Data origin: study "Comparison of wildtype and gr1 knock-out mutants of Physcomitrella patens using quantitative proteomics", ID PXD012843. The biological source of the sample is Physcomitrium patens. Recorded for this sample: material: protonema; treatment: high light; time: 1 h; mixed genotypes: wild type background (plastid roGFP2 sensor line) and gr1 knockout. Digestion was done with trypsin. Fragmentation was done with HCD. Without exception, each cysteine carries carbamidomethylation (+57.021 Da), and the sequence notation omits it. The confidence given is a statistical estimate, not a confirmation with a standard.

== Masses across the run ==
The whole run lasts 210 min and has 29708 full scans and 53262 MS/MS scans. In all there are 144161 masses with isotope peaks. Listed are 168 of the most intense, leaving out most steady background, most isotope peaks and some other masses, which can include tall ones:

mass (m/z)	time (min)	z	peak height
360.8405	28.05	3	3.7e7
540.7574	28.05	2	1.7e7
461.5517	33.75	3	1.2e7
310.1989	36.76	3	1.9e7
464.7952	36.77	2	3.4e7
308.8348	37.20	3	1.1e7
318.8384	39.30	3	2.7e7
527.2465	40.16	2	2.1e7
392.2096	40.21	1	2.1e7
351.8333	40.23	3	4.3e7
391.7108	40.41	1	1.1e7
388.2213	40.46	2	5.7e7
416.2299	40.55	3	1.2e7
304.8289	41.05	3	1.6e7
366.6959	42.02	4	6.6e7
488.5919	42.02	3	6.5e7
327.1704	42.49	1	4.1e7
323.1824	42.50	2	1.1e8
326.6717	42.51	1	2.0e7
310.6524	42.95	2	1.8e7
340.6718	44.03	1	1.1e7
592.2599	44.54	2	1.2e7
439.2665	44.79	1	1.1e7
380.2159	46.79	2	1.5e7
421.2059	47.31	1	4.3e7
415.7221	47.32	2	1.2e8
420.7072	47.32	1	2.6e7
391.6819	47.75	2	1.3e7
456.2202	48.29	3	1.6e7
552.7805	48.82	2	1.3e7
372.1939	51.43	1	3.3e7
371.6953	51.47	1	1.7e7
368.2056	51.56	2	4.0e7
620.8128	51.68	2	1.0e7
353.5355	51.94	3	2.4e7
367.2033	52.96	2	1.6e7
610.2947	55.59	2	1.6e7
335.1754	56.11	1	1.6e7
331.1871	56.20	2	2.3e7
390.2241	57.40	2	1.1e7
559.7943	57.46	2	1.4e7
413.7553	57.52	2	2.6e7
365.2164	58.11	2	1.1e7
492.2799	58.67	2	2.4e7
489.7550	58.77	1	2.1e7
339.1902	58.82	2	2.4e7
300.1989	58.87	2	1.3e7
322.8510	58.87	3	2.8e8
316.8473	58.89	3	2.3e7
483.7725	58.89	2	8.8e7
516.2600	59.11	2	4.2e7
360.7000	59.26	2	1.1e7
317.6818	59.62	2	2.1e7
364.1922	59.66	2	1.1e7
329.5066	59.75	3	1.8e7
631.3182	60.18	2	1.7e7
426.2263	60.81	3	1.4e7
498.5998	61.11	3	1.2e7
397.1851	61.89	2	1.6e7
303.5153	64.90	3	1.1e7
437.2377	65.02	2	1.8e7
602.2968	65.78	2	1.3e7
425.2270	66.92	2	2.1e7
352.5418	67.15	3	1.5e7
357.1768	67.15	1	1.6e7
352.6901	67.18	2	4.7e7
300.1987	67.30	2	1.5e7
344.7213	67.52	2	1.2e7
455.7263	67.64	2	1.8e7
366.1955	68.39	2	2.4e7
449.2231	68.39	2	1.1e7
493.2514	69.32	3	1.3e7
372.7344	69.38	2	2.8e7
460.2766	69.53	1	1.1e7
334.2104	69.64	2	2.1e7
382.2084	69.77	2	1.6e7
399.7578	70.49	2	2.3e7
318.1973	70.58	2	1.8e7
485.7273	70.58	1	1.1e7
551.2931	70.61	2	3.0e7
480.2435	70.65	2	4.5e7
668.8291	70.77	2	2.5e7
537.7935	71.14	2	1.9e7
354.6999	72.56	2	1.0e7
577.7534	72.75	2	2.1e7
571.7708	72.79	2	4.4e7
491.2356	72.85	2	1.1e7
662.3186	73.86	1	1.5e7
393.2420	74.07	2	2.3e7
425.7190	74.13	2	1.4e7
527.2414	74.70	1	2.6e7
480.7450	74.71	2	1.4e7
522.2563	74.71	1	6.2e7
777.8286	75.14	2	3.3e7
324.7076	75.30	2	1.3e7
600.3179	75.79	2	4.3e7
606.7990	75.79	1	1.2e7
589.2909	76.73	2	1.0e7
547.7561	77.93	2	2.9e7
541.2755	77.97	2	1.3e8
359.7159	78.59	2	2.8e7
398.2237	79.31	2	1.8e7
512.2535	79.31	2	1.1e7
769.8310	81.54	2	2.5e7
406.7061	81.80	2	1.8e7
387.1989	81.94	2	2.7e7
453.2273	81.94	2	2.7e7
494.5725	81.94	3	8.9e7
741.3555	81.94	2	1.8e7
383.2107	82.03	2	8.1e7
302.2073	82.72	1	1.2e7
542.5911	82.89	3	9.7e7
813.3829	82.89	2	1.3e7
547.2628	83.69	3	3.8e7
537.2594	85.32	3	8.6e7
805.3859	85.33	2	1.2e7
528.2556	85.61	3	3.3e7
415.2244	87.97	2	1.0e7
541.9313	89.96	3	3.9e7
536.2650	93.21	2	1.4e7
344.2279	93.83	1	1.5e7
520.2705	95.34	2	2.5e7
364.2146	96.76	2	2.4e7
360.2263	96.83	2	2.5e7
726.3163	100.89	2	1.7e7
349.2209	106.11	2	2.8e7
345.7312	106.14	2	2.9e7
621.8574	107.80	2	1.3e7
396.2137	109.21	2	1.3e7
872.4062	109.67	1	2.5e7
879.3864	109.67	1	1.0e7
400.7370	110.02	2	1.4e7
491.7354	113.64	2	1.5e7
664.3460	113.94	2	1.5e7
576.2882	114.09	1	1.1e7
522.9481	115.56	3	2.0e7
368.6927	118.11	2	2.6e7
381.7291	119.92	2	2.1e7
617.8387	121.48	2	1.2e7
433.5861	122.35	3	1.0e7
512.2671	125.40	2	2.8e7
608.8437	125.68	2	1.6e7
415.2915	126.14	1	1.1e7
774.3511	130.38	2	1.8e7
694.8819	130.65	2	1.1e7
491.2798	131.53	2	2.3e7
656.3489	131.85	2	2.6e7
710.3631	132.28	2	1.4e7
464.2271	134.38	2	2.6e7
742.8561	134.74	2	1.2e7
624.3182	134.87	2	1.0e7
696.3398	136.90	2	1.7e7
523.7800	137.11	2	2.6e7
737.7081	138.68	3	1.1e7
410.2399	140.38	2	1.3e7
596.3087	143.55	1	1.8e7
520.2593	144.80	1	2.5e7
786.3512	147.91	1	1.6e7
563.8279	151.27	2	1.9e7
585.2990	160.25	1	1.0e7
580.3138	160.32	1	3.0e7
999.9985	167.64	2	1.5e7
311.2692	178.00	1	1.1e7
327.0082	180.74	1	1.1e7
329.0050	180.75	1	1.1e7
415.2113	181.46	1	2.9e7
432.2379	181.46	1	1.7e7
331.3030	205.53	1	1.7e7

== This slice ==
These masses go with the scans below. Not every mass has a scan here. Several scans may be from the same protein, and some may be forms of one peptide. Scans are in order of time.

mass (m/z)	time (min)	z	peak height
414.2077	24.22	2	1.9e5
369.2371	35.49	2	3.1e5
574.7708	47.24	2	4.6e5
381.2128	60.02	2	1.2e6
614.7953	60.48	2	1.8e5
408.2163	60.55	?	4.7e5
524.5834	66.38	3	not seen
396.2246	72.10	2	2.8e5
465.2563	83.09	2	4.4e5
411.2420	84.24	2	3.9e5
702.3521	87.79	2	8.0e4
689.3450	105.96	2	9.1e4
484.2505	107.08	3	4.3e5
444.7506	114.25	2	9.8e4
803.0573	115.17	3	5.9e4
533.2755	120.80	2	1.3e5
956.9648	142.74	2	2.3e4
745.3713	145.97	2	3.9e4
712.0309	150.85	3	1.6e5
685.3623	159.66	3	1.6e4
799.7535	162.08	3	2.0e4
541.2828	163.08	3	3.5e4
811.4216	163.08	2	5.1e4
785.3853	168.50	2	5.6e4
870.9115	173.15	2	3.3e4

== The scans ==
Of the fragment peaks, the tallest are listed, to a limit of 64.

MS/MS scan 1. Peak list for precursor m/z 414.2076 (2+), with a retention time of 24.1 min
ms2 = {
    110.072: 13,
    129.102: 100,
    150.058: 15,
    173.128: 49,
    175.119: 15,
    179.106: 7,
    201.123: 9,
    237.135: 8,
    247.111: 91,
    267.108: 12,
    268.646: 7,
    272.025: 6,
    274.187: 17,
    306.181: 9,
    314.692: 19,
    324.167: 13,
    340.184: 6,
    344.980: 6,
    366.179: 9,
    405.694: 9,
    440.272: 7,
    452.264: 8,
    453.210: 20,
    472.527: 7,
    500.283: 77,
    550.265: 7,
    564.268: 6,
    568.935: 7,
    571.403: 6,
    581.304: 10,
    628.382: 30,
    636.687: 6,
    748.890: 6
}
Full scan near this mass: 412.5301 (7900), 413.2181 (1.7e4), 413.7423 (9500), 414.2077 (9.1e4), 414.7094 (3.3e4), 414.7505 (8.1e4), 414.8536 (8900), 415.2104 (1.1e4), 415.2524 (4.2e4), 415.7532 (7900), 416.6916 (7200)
Best hit: KSVHEPM, fairly confident
Labelled peaks: y2 (247.111); SVHE internal (453.210); y1 (150.058); imm H (110.072); SVH internal (324.167); b5 (581.304); VHE internal (366.179); prec-17^2+ (405.694); b4 (452.264); b5-17 (564.268)

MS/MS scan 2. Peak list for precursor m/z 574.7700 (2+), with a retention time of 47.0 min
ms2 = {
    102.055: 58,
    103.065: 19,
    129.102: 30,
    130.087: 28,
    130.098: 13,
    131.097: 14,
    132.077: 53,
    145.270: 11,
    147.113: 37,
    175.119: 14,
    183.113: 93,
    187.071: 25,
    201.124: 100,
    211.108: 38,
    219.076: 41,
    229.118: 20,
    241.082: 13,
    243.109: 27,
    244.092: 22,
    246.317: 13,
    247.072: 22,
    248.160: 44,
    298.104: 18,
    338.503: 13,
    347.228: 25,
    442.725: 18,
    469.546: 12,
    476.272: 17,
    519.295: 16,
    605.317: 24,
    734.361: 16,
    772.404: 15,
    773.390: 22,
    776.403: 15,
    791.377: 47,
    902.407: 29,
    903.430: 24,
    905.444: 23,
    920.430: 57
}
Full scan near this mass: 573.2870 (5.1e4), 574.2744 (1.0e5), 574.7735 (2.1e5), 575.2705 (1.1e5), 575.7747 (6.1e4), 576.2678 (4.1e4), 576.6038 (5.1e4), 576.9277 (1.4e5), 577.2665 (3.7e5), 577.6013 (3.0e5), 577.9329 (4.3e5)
Best hit: EVEGEEEVTK, confident
Labelled peaks: a2 (201.124); a1 (102.055); y8 (920.430); y7 (791.377); y2 (248.160); b2-18 (211.108); y1 (147.113); y1-18 (129.102); y8-18 (902.407); y1-17 (130.087); EG internal (187.071); y3 (347.228); y5 (605.317); b2 (229.118); y4 (476.272); y6 (734.361)

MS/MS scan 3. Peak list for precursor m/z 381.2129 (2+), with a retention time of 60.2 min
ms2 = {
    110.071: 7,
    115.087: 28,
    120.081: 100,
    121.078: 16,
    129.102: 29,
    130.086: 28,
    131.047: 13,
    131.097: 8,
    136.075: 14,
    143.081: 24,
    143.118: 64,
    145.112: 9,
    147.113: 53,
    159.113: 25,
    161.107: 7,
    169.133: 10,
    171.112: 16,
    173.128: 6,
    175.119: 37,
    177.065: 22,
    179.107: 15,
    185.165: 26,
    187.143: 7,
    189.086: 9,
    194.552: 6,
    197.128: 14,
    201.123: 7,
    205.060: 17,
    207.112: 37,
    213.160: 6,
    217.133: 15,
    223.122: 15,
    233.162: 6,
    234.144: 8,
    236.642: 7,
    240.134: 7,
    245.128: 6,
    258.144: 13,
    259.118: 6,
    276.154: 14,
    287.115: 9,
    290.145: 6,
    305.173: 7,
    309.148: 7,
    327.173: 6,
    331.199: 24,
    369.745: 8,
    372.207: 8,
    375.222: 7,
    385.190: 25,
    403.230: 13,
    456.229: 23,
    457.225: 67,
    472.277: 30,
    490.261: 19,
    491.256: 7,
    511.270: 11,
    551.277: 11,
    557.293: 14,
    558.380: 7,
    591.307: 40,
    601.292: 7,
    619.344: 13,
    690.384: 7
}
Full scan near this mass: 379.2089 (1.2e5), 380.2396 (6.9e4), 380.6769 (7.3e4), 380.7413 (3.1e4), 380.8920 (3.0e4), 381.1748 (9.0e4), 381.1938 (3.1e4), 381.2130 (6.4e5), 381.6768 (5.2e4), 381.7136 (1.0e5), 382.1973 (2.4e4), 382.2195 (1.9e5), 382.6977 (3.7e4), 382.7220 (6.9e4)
Best hit: AAFPVEK, confident
Labelled peaks: imm F (120.081); y1 (147.113); y4 (472.277); y1-18 (129.102); a2 (115.087); y1-17 (130.086); b2 (143.081); y2 (276.154); y2-18 (258.144); y5 (619.344); prec-18^2+ (372.207); y6 (690.384); y4^2+ (236.642); y3 (375.222); b3 (290.145)

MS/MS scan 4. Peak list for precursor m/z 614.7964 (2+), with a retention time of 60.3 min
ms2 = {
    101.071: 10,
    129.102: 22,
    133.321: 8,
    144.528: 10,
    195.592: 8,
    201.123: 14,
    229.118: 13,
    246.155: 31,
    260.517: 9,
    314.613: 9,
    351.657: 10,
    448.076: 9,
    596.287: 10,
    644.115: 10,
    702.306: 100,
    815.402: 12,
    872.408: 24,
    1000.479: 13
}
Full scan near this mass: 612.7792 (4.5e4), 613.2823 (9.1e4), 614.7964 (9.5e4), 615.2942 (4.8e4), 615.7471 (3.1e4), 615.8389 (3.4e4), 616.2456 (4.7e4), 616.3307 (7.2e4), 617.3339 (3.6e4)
Best hit: VEQGIPEDDAR, confident
Labelled peaks: y6 (702.306); y2 (246.155); y8 (872.408); a2 (201.123); y9 (1000.479); b2 (229.118); y7 (815.402); y6^2+ (351.657); imm Q (101.071)

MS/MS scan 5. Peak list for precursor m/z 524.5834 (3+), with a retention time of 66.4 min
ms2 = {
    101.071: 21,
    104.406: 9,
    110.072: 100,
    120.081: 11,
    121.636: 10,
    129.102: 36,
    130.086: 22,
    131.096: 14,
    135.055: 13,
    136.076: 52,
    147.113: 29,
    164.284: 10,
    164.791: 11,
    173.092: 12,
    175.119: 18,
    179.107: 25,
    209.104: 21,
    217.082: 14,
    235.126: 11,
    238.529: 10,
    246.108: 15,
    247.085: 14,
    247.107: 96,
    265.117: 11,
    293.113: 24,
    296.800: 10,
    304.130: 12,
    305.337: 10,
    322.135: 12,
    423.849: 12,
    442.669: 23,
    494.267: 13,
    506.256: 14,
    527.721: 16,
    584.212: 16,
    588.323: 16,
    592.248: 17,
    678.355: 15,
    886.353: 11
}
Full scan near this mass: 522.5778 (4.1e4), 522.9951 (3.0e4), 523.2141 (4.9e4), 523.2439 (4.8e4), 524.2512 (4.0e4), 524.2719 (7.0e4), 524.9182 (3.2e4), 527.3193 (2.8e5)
Best hit: HAMEDYHVAEIQK via the M+1 peak, confident
Labelled peaks: imm H (110.072); imm Y (136.076); y1-18 (129.102); y1 (147.113); b7^2+ (442.669); y1-17 (130.086); b2 (209.104); imm Q (101.071); b10^2+ (592.248); b9^2+ (527.721); b5 (584.212); y8^2+ (494.267); b3-18 (322.135)

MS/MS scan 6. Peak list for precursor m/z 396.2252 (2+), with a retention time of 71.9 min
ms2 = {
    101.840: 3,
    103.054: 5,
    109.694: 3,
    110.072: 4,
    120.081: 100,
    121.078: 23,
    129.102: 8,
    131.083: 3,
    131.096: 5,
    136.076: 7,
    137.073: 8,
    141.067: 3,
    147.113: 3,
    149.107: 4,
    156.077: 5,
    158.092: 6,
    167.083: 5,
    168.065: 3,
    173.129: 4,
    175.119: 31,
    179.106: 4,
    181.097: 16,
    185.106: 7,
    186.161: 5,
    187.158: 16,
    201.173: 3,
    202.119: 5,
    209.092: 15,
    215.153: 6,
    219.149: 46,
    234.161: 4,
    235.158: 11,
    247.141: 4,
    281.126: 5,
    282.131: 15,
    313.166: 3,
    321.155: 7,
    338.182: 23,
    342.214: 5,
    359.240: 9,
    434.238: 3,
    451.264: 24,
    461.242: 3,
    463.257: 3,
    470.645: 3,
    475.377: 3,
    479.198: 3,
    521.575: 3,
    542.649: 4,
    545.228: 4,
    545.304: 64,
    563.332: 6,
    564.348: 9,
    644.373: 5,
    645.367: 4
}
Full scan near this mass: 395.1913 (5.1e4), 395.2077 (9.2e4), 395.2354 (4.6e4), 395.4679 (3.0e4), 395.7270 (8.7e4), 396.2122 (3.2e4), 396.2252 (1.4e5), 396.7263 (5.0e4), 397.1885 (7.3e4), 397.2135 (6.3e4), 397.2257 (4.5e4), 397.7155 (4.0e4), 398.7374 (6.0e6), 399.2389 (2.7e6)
Best hit: FVGELAR, leaning
Labelled peaks: imm F (120.081); y5 (545.304); a2 (219.149); y1 (175.119); y3 (359.240); y1-17 (158.092); y6 (644.373); y3-17 (342.214); b2 (247.141)

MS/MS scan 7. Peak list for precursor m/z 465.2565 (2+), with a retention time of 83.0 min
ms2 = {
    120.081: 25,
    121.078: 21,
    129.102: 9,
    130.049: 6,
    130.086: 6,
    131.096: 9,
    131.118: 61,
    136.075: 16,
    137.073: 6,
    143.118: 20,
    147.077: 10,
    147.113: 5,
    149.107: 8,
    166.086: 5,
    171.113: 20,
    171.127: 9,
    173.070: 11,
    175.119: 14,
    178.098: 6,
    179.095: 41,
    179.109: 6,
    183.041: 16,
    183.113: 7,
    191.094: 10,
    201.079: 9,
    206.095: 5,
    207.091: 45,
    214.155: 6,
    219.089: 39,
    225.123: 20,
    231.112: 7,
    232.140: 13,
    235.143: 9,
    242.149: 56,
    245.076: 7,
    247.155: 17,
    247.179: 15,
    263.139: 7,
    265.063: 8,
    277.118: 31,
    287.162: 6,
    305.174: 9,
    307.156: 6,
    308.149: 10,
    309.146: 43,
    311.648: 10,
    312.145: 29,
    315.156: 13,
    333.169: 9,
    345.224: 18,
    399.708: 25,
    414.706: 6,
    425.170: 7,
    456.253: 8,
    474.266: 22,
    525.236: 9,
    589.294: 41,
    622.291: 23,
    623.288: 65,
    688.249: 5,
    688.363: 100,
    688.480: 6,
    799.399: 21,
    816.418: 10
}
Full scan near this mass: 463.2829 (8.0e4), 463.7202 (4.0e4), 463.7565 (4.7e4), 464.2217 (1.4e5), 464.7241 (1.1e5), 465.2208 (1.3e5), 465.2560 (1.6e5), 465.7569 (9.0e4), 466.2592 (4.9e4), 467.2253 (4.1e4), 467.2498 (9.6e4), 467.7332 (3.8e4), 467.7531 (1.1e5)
Best hit: LQVDEIGR, confident
Labelled peaks: y6 (688.363); b2 (242.149); y5 (589.294); y7-18^2+ (399.708); y4 (474.266); y7-17 (799.399); b2-17 (225.123); y3 (345.224); y1 (175.119); y2 (232.140); y7 (816.418); y4-18 (456.253); a2 (214.155)

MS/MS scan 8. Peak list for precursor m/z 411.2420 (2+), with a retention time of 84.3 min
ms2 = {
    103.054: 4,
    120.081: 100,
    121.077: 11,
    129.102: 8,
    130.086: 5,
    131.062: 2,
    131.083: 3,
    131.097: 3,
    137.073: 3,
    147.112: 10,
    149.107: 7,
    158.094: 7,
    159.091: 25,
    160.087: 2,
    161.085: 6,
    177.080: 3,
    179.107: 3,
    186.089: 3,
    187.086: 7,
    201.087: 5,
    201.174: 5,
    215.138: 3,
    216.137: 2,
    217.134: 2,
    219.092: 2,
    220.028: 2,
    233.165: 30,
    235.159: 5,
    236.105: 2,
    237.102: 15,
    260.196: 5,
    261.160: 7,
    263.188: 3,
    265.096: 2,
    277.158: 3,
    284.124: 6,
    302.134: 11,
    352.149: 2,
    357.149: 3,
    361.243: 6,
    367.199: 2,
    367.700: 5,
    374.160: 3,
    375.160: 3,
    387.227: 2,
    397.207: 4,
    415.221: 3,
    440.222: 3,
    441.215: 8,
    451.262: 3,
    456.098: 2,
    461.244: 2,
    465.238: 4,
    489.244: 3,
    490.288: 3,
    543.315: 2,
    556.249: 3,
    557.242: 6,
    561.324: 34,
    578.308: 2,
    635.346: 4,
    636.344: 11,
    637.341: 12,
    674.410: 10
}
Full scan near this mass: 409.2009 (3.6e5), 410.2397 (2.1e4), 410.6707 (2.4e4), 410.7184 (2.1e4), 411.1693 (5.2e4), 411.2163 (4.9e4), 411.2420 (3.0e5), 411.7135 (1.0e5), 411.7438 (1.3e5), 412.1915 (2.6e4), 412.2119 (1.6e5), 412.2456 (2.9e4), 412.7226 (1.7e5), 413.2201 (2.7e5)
Best hit: FLAETIK, fairly confident
Labelled peaks: imm F (120.081); y5 (561.324); a2 (233.165); AET internal (302.134); y1 (147.112); y6 (674.410); y1-18 (129.102); b2 (261.160); y3 (361.243); AET-18 internal (284.124); y1-17 (130.086); AE internal (201.087); y2 (260.196); LAET internal (415.221); TI internal (215.138); y4 (490.288); y5-18 (543.315); b4 (461.244)

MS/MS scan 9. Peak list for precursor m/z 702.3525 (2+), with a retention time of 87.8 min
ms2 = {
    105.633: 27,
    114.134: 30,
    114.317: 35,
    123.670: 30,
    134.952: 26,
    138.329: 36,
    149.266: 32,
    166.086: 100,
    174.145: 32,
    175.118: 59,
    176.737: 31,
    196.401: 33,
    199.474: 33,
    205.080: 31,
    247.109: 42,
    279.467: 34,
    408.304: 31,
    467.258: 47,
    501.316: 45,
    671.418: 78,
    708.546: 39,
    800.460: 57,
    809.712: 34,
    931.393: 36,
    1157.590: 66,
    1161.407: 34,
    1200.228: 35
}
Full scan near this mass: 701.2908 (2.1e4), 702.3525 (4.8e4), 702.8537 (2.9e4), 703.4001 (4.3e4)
Best hit: VM(ox)DNQEAVNLVR, fairly confident
Labelled peaks: y6 (671.418); y10 (1157.590); y1 (175.118); y7 (800.460); y4 (501.316); b2 (247.109)

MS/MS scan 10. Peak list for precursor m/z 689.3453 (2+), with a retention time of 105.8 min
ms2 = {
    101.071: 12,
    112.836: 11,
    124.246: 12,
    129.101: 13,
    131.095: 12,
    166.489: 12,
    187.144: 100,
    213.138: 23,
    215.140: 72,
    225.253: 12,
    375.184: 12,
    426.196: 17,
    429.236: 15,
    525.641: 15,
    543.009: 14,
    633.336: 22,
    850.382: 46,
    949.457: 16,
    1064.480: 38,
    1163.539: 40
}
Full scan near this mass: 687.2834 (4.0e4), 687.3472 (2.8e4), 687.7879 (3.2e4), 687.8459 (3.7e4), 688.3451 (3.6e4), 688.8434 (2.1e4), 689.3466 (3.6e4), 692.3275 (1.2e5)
Best hit: TIVDVGCGIGGSSR, fairly confident
Labelled peaks: a2 (187.144); b2 (215.140); y9 (850.382); y12 (1163.539); y11 (1064.480); y7 (633.336); y10 (949.457); b4 (429.236)

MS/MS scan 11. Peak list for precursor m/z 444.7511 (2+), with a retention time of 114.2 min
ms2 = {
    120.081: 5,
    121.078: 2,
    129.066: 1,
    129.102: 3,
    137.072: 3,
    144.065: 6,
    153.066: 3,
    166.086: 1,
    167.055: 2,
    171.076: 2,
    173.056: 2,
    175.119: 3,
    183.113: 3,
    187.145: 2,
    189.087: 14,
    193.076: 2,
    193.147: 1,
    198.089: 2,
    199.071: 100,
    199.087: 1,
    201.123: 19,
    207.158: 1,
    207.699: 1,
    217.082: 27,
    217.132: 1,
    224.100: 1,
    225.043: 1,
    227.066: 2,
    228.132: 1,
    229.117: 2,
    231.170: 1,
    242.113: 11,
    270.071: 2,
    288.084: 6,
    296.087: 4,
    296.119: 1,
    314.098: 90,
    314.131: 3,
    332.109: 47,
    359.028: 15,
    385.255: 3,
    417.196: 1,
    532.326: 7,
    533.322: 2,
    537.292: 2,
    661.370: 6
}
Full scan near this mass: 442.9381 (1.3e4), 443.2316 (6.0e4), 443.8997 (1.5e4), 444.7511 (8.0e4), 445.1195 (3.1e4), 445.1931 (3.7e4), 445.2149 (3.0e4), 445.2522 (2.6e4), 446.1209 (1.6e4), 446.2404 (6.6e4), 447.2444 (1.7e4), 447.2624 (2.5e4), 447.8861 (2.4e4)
Best hit: AGVEFPLR, fairly confident
Labelled peaks: y4 (532.326); y5 (661.370); imm F (120.081); y1 (175.119); y3 (385.255); b3 (228.132); b2 (129.066)

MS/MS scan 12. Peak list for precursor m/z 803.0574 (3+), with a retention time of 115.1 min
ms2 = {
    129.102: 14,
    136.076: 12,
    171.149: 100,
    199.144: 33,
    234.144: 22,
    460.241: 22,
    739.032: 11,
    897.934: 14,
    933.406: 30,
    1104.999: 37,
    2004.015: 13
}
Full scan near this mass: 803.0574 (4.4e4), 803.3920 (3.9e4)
Best hit: VVEGDLVYDKDLQGTDEAPESK, tentative
Labelled peaks: a2 (171.149); y20^2+ (1104.999); b2 (199.144); y9 (933.406); y2 (234.144); y4 (460.241); y1-18 (129.102); y16^2+ (897.934); imm Y (136.076)

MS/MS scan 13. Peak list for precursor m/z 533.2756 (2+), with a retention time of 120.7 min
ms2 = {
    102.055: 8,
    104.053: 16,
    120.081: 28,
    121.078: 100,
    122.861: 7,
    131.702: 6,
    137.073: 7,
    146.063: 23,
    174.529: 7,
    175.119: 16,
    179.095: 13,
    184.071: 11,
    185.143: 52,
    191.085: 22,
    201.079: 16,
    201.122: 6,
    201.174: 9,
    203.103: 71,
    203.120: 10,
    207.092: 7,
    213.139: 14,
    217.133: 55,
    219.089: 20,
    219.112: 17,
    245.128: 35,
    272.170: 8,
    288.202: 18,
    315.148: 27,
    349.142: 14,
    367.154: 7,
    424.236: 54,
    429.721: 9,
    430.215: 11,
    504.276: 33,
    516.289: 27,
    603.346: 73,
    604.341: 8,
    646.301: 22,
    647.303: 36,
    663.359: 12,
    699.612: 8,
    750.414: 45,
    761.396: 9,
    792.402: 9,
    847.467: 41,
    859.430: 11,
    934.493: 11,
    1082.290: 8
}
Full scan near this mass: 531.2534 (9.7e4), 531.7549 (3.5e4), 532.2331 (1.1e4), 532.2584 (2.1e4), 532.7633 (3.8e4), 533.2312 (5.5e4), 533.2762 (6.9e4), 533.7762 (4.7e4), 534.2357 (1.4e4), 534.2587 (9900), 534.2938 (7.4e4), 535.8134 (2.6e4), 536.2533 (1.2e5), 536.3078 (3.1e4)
Best hit: MSPFVSELR, confident
Labelled peaks: y5 (603.346); y7^2+ (424.236); y6 (750.414); y7 (847.467); y4 (504.276); imm F (120.081); a2 (191.085); y2 (288.202); imm M (104.053); y1 (175.119); y8 (934.493); imm E (102.055)

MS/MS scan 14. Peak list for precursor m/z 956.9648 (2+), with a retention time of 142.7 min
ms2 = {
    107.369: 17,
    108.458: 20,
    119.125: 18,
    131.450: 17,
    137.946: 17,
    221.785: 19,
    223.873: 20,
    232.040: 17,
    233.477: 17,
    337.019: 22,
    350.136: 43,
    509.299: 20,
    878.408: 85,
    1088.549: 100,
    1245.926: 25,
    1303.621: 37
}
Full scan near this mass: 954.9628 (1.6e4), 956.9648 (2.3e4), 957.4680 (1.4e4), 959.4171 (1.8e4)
Best hit: YDAFLSGAPIPETSTESK, tentative
Labelled peaks: y10 (1088.549); y8 (878.408); b3 (350.136); y13 (1303.621)

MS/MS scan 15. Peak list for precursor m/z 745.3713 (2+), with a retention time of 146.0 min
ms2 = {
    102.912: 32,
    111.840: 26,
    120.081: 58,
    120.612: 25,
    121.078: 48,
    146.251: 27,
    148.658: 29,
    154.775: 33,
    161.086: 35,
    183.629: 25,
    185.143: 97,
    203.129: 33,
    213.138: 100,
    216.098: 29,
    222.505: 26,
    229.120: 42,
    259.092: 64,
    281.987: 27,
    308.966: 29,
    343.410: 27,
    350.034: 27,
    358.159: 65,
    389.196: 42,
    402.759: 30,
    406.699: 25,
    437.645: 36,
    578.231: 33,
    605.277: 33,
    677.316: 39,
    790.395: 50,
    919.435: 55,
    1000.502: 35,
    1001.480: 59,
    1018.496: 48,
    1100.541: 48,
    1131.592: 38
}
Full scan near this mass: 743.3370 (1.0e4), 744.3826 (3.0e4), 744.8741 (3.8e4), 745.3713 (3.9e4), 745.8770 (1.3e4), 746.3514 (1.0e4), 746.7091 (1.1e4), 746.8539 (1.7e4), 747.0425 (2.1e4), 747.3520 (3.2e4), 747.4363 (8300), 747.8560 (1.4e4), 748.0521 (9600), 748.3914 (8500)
Best hit: EEVIVELVDQCR via the M+1 peak, confident
Labelled peaks: b3 (358.159); b2 (259.092); y8-17 (1001.480); y7 (919.435); y6 (790.395); y8 (1018.496); y5 (677.316); y9 (1131.592); y8-18 (1000.502); y4 (578.231)

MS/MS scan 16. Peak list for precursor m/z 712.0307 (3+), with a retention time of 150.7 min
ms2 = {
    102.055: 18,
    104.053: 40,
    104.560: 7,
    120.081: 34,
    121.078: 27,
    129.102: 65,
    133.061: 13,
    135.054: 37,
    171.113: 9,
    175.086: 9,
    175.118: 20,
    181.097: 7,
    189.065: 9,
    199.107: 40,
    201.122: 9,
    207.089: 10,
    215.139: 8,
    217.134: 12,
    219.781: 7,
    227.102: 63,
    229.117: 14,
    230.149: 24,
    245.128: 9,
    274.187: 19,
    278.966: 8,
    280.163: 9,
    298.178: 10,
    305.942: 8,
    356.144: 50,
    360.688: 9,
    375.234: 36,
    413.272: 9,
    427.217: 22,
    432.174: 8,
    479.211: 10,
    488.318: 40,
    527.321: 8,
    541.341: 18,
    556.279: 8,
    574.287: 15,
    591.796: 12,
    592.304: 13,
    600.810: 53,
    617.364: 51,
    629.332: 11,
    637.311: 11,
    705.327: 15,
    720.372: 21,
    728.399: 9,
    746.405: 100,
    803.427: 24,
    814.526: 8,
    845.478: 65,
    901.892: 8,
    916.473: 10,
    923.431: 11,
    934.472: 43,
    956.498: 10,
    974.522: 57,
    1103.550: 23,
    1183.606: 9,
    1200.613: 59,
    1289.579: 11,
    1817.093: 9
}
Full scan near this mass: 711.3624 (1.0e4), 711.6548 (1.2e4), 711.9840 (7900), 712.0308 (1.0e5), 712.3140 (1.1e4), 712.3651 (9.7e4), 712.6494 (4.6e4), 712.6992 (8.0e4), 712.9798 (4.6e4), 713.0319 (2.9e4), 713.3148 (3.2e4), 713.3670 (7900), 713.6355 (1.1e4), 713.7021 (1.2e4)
Best hit: TKPTVEFMPEEVEELTVR, confident
Labelled peaks: y6 (746.405); y7 (845.478); PE internal (227.102); y10 (1200.613); y8 (974.522); y10^2+ (600.810); y5 (617.364); PEE internal (356.144); b8 (934.472); imm M (104.053); PT internal (199.107); y4 (488.318); y3 (375.234); imm F (120.081); b2 (230.149); b7 (803.427); y9 (1103.550); PTVE internal (427.217); y1 (175.118); y2 (274.187); imm E (102.055); PTVEF internal (574.287); PTVEFM internal (705.327); VE internal (229.117); y10-17^2+ (592.304); y10-18^2+ (591.796); PTV internal (298.178); b8-18 (916.473); y8-18 (956.498); PT-28 internal (171.113); TV internal (201.122); y6-18 (728.399); y10-17 (1183.606); b5 (527.321); LT internal (215.139); PT-18 internal (181.097)

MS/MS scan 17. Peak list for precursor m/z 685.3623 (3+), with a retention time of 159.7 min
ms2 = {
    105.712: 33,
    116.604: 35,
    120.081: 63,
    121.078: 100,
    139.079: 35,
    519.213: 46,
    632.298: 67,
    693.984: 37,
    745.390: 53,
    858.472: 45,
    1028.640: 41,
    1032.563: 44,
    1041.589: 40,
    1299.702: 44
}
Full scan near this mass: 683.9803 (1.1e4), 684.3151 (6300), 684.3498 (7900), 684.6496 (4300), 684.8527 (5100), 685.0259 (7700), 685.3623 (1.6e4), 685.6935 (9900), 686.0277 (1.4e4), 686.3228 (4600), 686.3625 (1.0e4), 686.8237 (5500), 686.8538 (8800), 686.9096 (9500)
Best hit: APDLGPGGSTAVTAILIDNDR via the M+1 peak, tentative
Labelled peaks: y5 (632.298); y6 (745.390); y4 (519.213); y7 (858.472)

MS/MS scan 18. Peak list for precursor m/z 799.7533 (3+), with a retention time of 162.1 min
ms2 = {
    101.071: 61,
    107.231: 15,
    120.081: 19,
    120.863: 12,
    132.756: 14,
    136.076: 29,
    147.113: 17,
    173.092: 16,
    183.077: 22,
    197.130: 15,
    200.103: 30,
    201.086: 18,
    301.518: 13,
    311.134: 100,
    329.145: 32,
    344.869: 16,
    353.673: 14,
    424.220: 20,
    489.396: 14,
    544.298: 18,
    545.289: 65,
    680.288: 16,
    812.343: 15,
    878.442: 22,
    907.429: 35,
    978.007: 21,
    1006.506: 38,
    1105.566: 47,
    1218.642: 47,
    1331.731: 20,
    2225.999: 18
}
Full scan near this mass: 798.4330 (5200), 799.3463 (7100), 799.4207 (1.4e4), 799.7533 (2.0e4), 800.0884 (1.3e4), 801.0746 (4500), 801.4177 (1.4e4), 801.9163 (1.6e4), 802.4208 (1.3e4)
Best hit: EAQLAQFNYILVVGEEETSKK via the M+1 peak, fairly confident
Labelled peaks: b3-18 (311.134); imm Q (101.071); y11 (1218.642); y10 (1105.566); y9 (1006.506); y8 (907.429); b3 (329.145); AQ internal (200.103); imm Y (136.076); b2-18 (183.077); y17^2+ (978.007); b4-18 (424.220); y12 (1331.731); imm F (120.081); b2 (201.086); y1 (147.113); a2 (173.092)

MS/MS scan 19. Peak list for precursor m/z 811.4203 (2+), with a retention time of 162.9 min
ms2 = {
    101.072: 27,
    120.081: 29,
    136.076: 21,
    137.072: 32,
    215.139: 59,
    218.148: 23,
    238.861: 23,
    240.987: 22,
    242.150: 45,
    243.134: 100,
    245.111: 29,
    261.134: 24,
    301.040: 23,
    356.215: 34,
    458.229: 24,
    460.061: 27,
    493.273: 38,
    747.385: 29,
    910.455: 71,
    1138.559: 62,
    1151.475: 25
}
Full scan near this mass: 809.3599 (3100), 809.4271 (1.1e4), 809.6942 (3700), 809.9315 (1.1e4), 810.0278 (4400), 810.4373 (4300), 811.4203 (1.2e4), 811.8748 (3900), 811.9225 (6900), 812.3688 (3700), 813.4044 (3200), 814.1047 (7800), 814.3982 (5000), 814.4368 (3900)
Best hit: LELQEVYSAIEEAK, fairly confident
Labelled peaks: b2 (243.134); y8 (910.455); y10 (1138.559); a2 (215.139); LQ internal (242.150); b3 (356.215); y7 (747.385); imm Q (101.072); y4-18 (458.229); y2 (218.148); imm Y (136.076)

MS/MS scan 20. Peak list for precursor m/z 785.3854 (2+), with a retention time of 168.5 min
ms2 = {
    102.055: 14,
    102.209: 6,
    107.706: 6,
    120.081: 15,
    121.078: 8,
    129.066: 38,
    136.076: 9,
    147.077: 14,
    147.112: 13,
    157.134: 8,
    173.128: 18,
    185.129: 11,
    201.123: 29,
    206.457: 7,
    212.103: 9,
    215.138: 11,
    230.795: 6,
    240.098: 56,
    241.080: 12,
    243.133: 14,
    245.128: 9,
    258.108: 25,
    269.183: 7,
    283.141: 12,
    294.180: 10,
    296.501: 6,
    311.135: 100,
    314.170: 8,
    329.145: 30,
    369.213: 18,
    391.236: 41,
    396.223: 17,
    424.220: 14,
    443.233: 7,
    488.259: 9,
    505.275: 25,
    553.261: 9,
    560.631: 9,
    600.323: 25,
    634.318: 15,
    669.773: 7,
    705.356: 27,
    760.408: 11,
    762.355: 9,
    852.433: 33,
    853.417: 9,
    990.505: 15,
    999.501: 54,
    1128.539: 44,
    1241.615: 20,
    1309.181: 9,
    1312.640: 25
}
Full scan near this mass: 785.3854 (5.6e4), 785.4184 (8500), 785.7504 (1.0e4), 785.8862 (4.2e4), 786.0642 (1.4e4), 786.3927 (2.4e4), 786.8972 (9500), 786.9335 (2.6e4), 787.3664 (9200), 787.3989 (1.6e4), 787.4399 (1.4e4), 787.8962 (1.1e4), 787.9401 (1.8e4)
Best hit: EQALEFFAENPFK, confident
Labelled peaks: b3-18 (311.135); b2-18 (240.098); y8 (999.501); y9 (1128.539); y3 (391.236); y7 (852.433); b3 (329.145); y6 (705.356); y4 (505.275); y11 (1312.640); b2 (258.108); y10 (1241.615); y5 (634.318); imm F (120.081); LE internal (243.133); a1 (102.055); b4-18 (424.220); y1 (147.112); b2-17 (241.080); LE-28 internal (215.138); AL internal (185.129); y2 (294.180); b5-18 (553.261); PF internal (245.128); NP internal (212.103); ALE internal (314.170); AL-28 internal (157.134)

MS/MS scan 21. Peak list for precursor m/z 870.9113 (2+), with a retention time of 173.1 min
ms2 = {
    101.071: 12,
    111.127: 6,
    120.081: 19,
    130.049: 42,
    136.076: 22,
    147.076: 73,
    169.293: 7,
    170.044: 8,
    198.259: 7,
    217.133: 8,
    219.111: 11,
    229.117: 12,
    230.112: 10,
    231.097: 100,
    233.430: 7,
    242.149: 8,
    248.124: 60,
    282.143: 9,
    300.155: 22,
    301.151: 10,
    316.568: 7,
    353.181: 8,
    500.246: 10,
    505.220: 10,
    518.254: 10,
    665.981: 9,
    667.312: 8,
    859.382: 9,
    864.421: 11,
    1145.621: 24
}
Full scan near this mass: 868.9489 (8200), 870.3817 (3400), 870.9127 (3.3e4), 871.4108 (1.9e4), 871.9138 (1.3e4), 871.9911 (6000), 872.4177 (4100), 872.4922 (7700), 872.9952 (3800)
Best hit: EVAAFAQFGSDLDAATQ, fairly confident
Labelled peaks: y2-17 (231.097); y1 (147.076); y2 (248.124); y1-17 (130.049); b3 (300.155); imm F (120.081); b2 (229.117); imm Q (101.071); AF internal (219.111); b8 (864.421); y2-18 (230.112); b5 (518.254); b5-18 (500.246); y5 (505.220); y3-18 (301.151); b3-18 (282.143); y9-18 (859.382); b4-18 (353.181); VAA internal (242.149)

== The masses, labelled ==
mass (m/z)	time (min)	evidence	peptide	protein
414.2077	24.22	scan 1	KSVHEPM	atp1
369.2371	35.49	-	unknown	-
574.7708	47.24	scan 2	EVEGEEEVTK	S1 motif domain-containing protein (A0A2K1KWW6)
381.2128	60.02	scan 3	AAFPVEK	Nudix hydrolase domain-containing protein (A9TLP4)
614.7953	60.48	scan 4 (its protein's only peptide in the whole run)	VEQGIPEDDAR	H(+)-exporting diphosphatase (A0A2K1J3I5) (rests on one peptide)
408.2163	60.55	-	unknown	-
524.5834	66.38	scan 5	HAMEDYHVAEIQK via the M+1 peak	protein-serine/threonine phosphatase (A0A7I4EGX0)
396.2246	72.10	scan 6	FVGELAR (uncertain)	Methyltransferase type 11 domain-containing protein (A9RVV6), if the peptide is right
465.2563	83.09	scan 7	LQVDEIGR	atp1
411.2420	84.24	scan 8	FLAETIK	S1 motif domain-containing protein (A0A2K1KWW6)
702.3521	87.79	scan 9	VM(ox)DNQEAVNLVR	protein-serine/threonine phosphatase (A0A7I4EGX0)
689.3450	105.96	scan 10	TIVDVGCGIGGSSR	Methyltransferase type 11 domain-containing protein (A9RVV6)
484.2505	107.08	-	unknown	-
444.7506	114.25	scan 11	AGVEFPLR	VHS domain-containing protein (A0A2K1IK15)
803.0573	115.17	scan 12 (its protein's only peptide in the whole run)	VVEGDLVYDKDLQGTDEAPESK (uncertain)	TRUD domain-containing protein (A0A2K1J0E2), if the peptide is right (rests on one peptide)
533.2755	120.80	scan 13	MSPFVSELR	malate dehydrogenase (A0A2K1J2Y5)
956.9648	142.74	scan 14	YDAFLSGAPIPETSTESK (uncertain)	a variant or close relative of VHS domain-containing protein (A0A2K1IK15), if the peptide is right
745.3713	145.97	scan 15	EEVIVELVDQCR via the M+1 peak	VHS domain-containing protein (A0A2K1IK15)
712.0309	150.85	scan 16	TKPTVEFMPEEVEELTVR	malate dehydrogenase (A0A2K1J2Y5)
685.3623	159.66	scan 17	APDLGPGGSTAVTAILIDNDR via the M+1 peak (uncertain)	protein-serine/threonine phosphatase (A0A7I4EGX0), if the peptide is right
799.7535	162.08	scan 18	EAQLAQFNYILVVGEEETSKK via the M+1 peak	threonine--tRNA ligase (A9U0D5)
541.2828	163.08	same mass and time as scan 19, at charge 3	LELQEVYSAIEEAK	Nudix hydrolase domain-containing protein (A9TLP4)
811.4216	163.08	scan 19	LELQEVYSAIEEAK	Nudix hydrolase domain-containing protein (A9TLP4)
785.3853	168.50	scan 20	EQALEFFAENPFK	threonine--tRNA ligase (A9U0D5)
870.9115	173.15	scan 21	EVAAFAQFGSDLDAATQ	atp1

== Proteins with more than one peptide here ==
- Scans 1, 7 and 21: 3 peptides of ATP synthase subunit alpha (atp1, Q1XGA4). These scans cover residues 29-36, 146-152 and 406-422 of its 518 residues.
- Scans 2 and 8: 2 peptides of S1 motif domain-containing protein (LOC112280420, A0A2K1KWW6). These scans cover residues 165-174 and 296-302 of its 336 residues.
- Scans 3 and 19: 2 peptides of Nudix hydrolase domain-containing protein (LOC112282639, A9TLP4). These scans cover residues 323-329 and 614-627 of its 770 residues.
- Scans 5 and 9: 2 peptides of protein-serine/threonine phosphatase (LOC112284839, A0A7I4EGX0). These scans cover residues 145-157 and 343-354 of its 387 residues. Scan 17 may belong here too.
- Scans 11 and 15: 2 peptides of VHS domain-containing protein (LOC112275977, A0A2K1IK15). These scans cover residues 134-141 and 219-230 of its 657 residues. Scan 14 may belong here too.
- Scans 13 and 16: 2 peptides of malate dehydrogenase (LOC112294408, A0A2K1J2Y5). These scans cover residues 121-129 and 287-304 of its 418 residues.
- Scans 18 and 20: 2 peptides of threonine--tRNA ligase (LOC112273352, A9U0D5). These scans cover residues 194-206 and 633-653 of its 685 residues.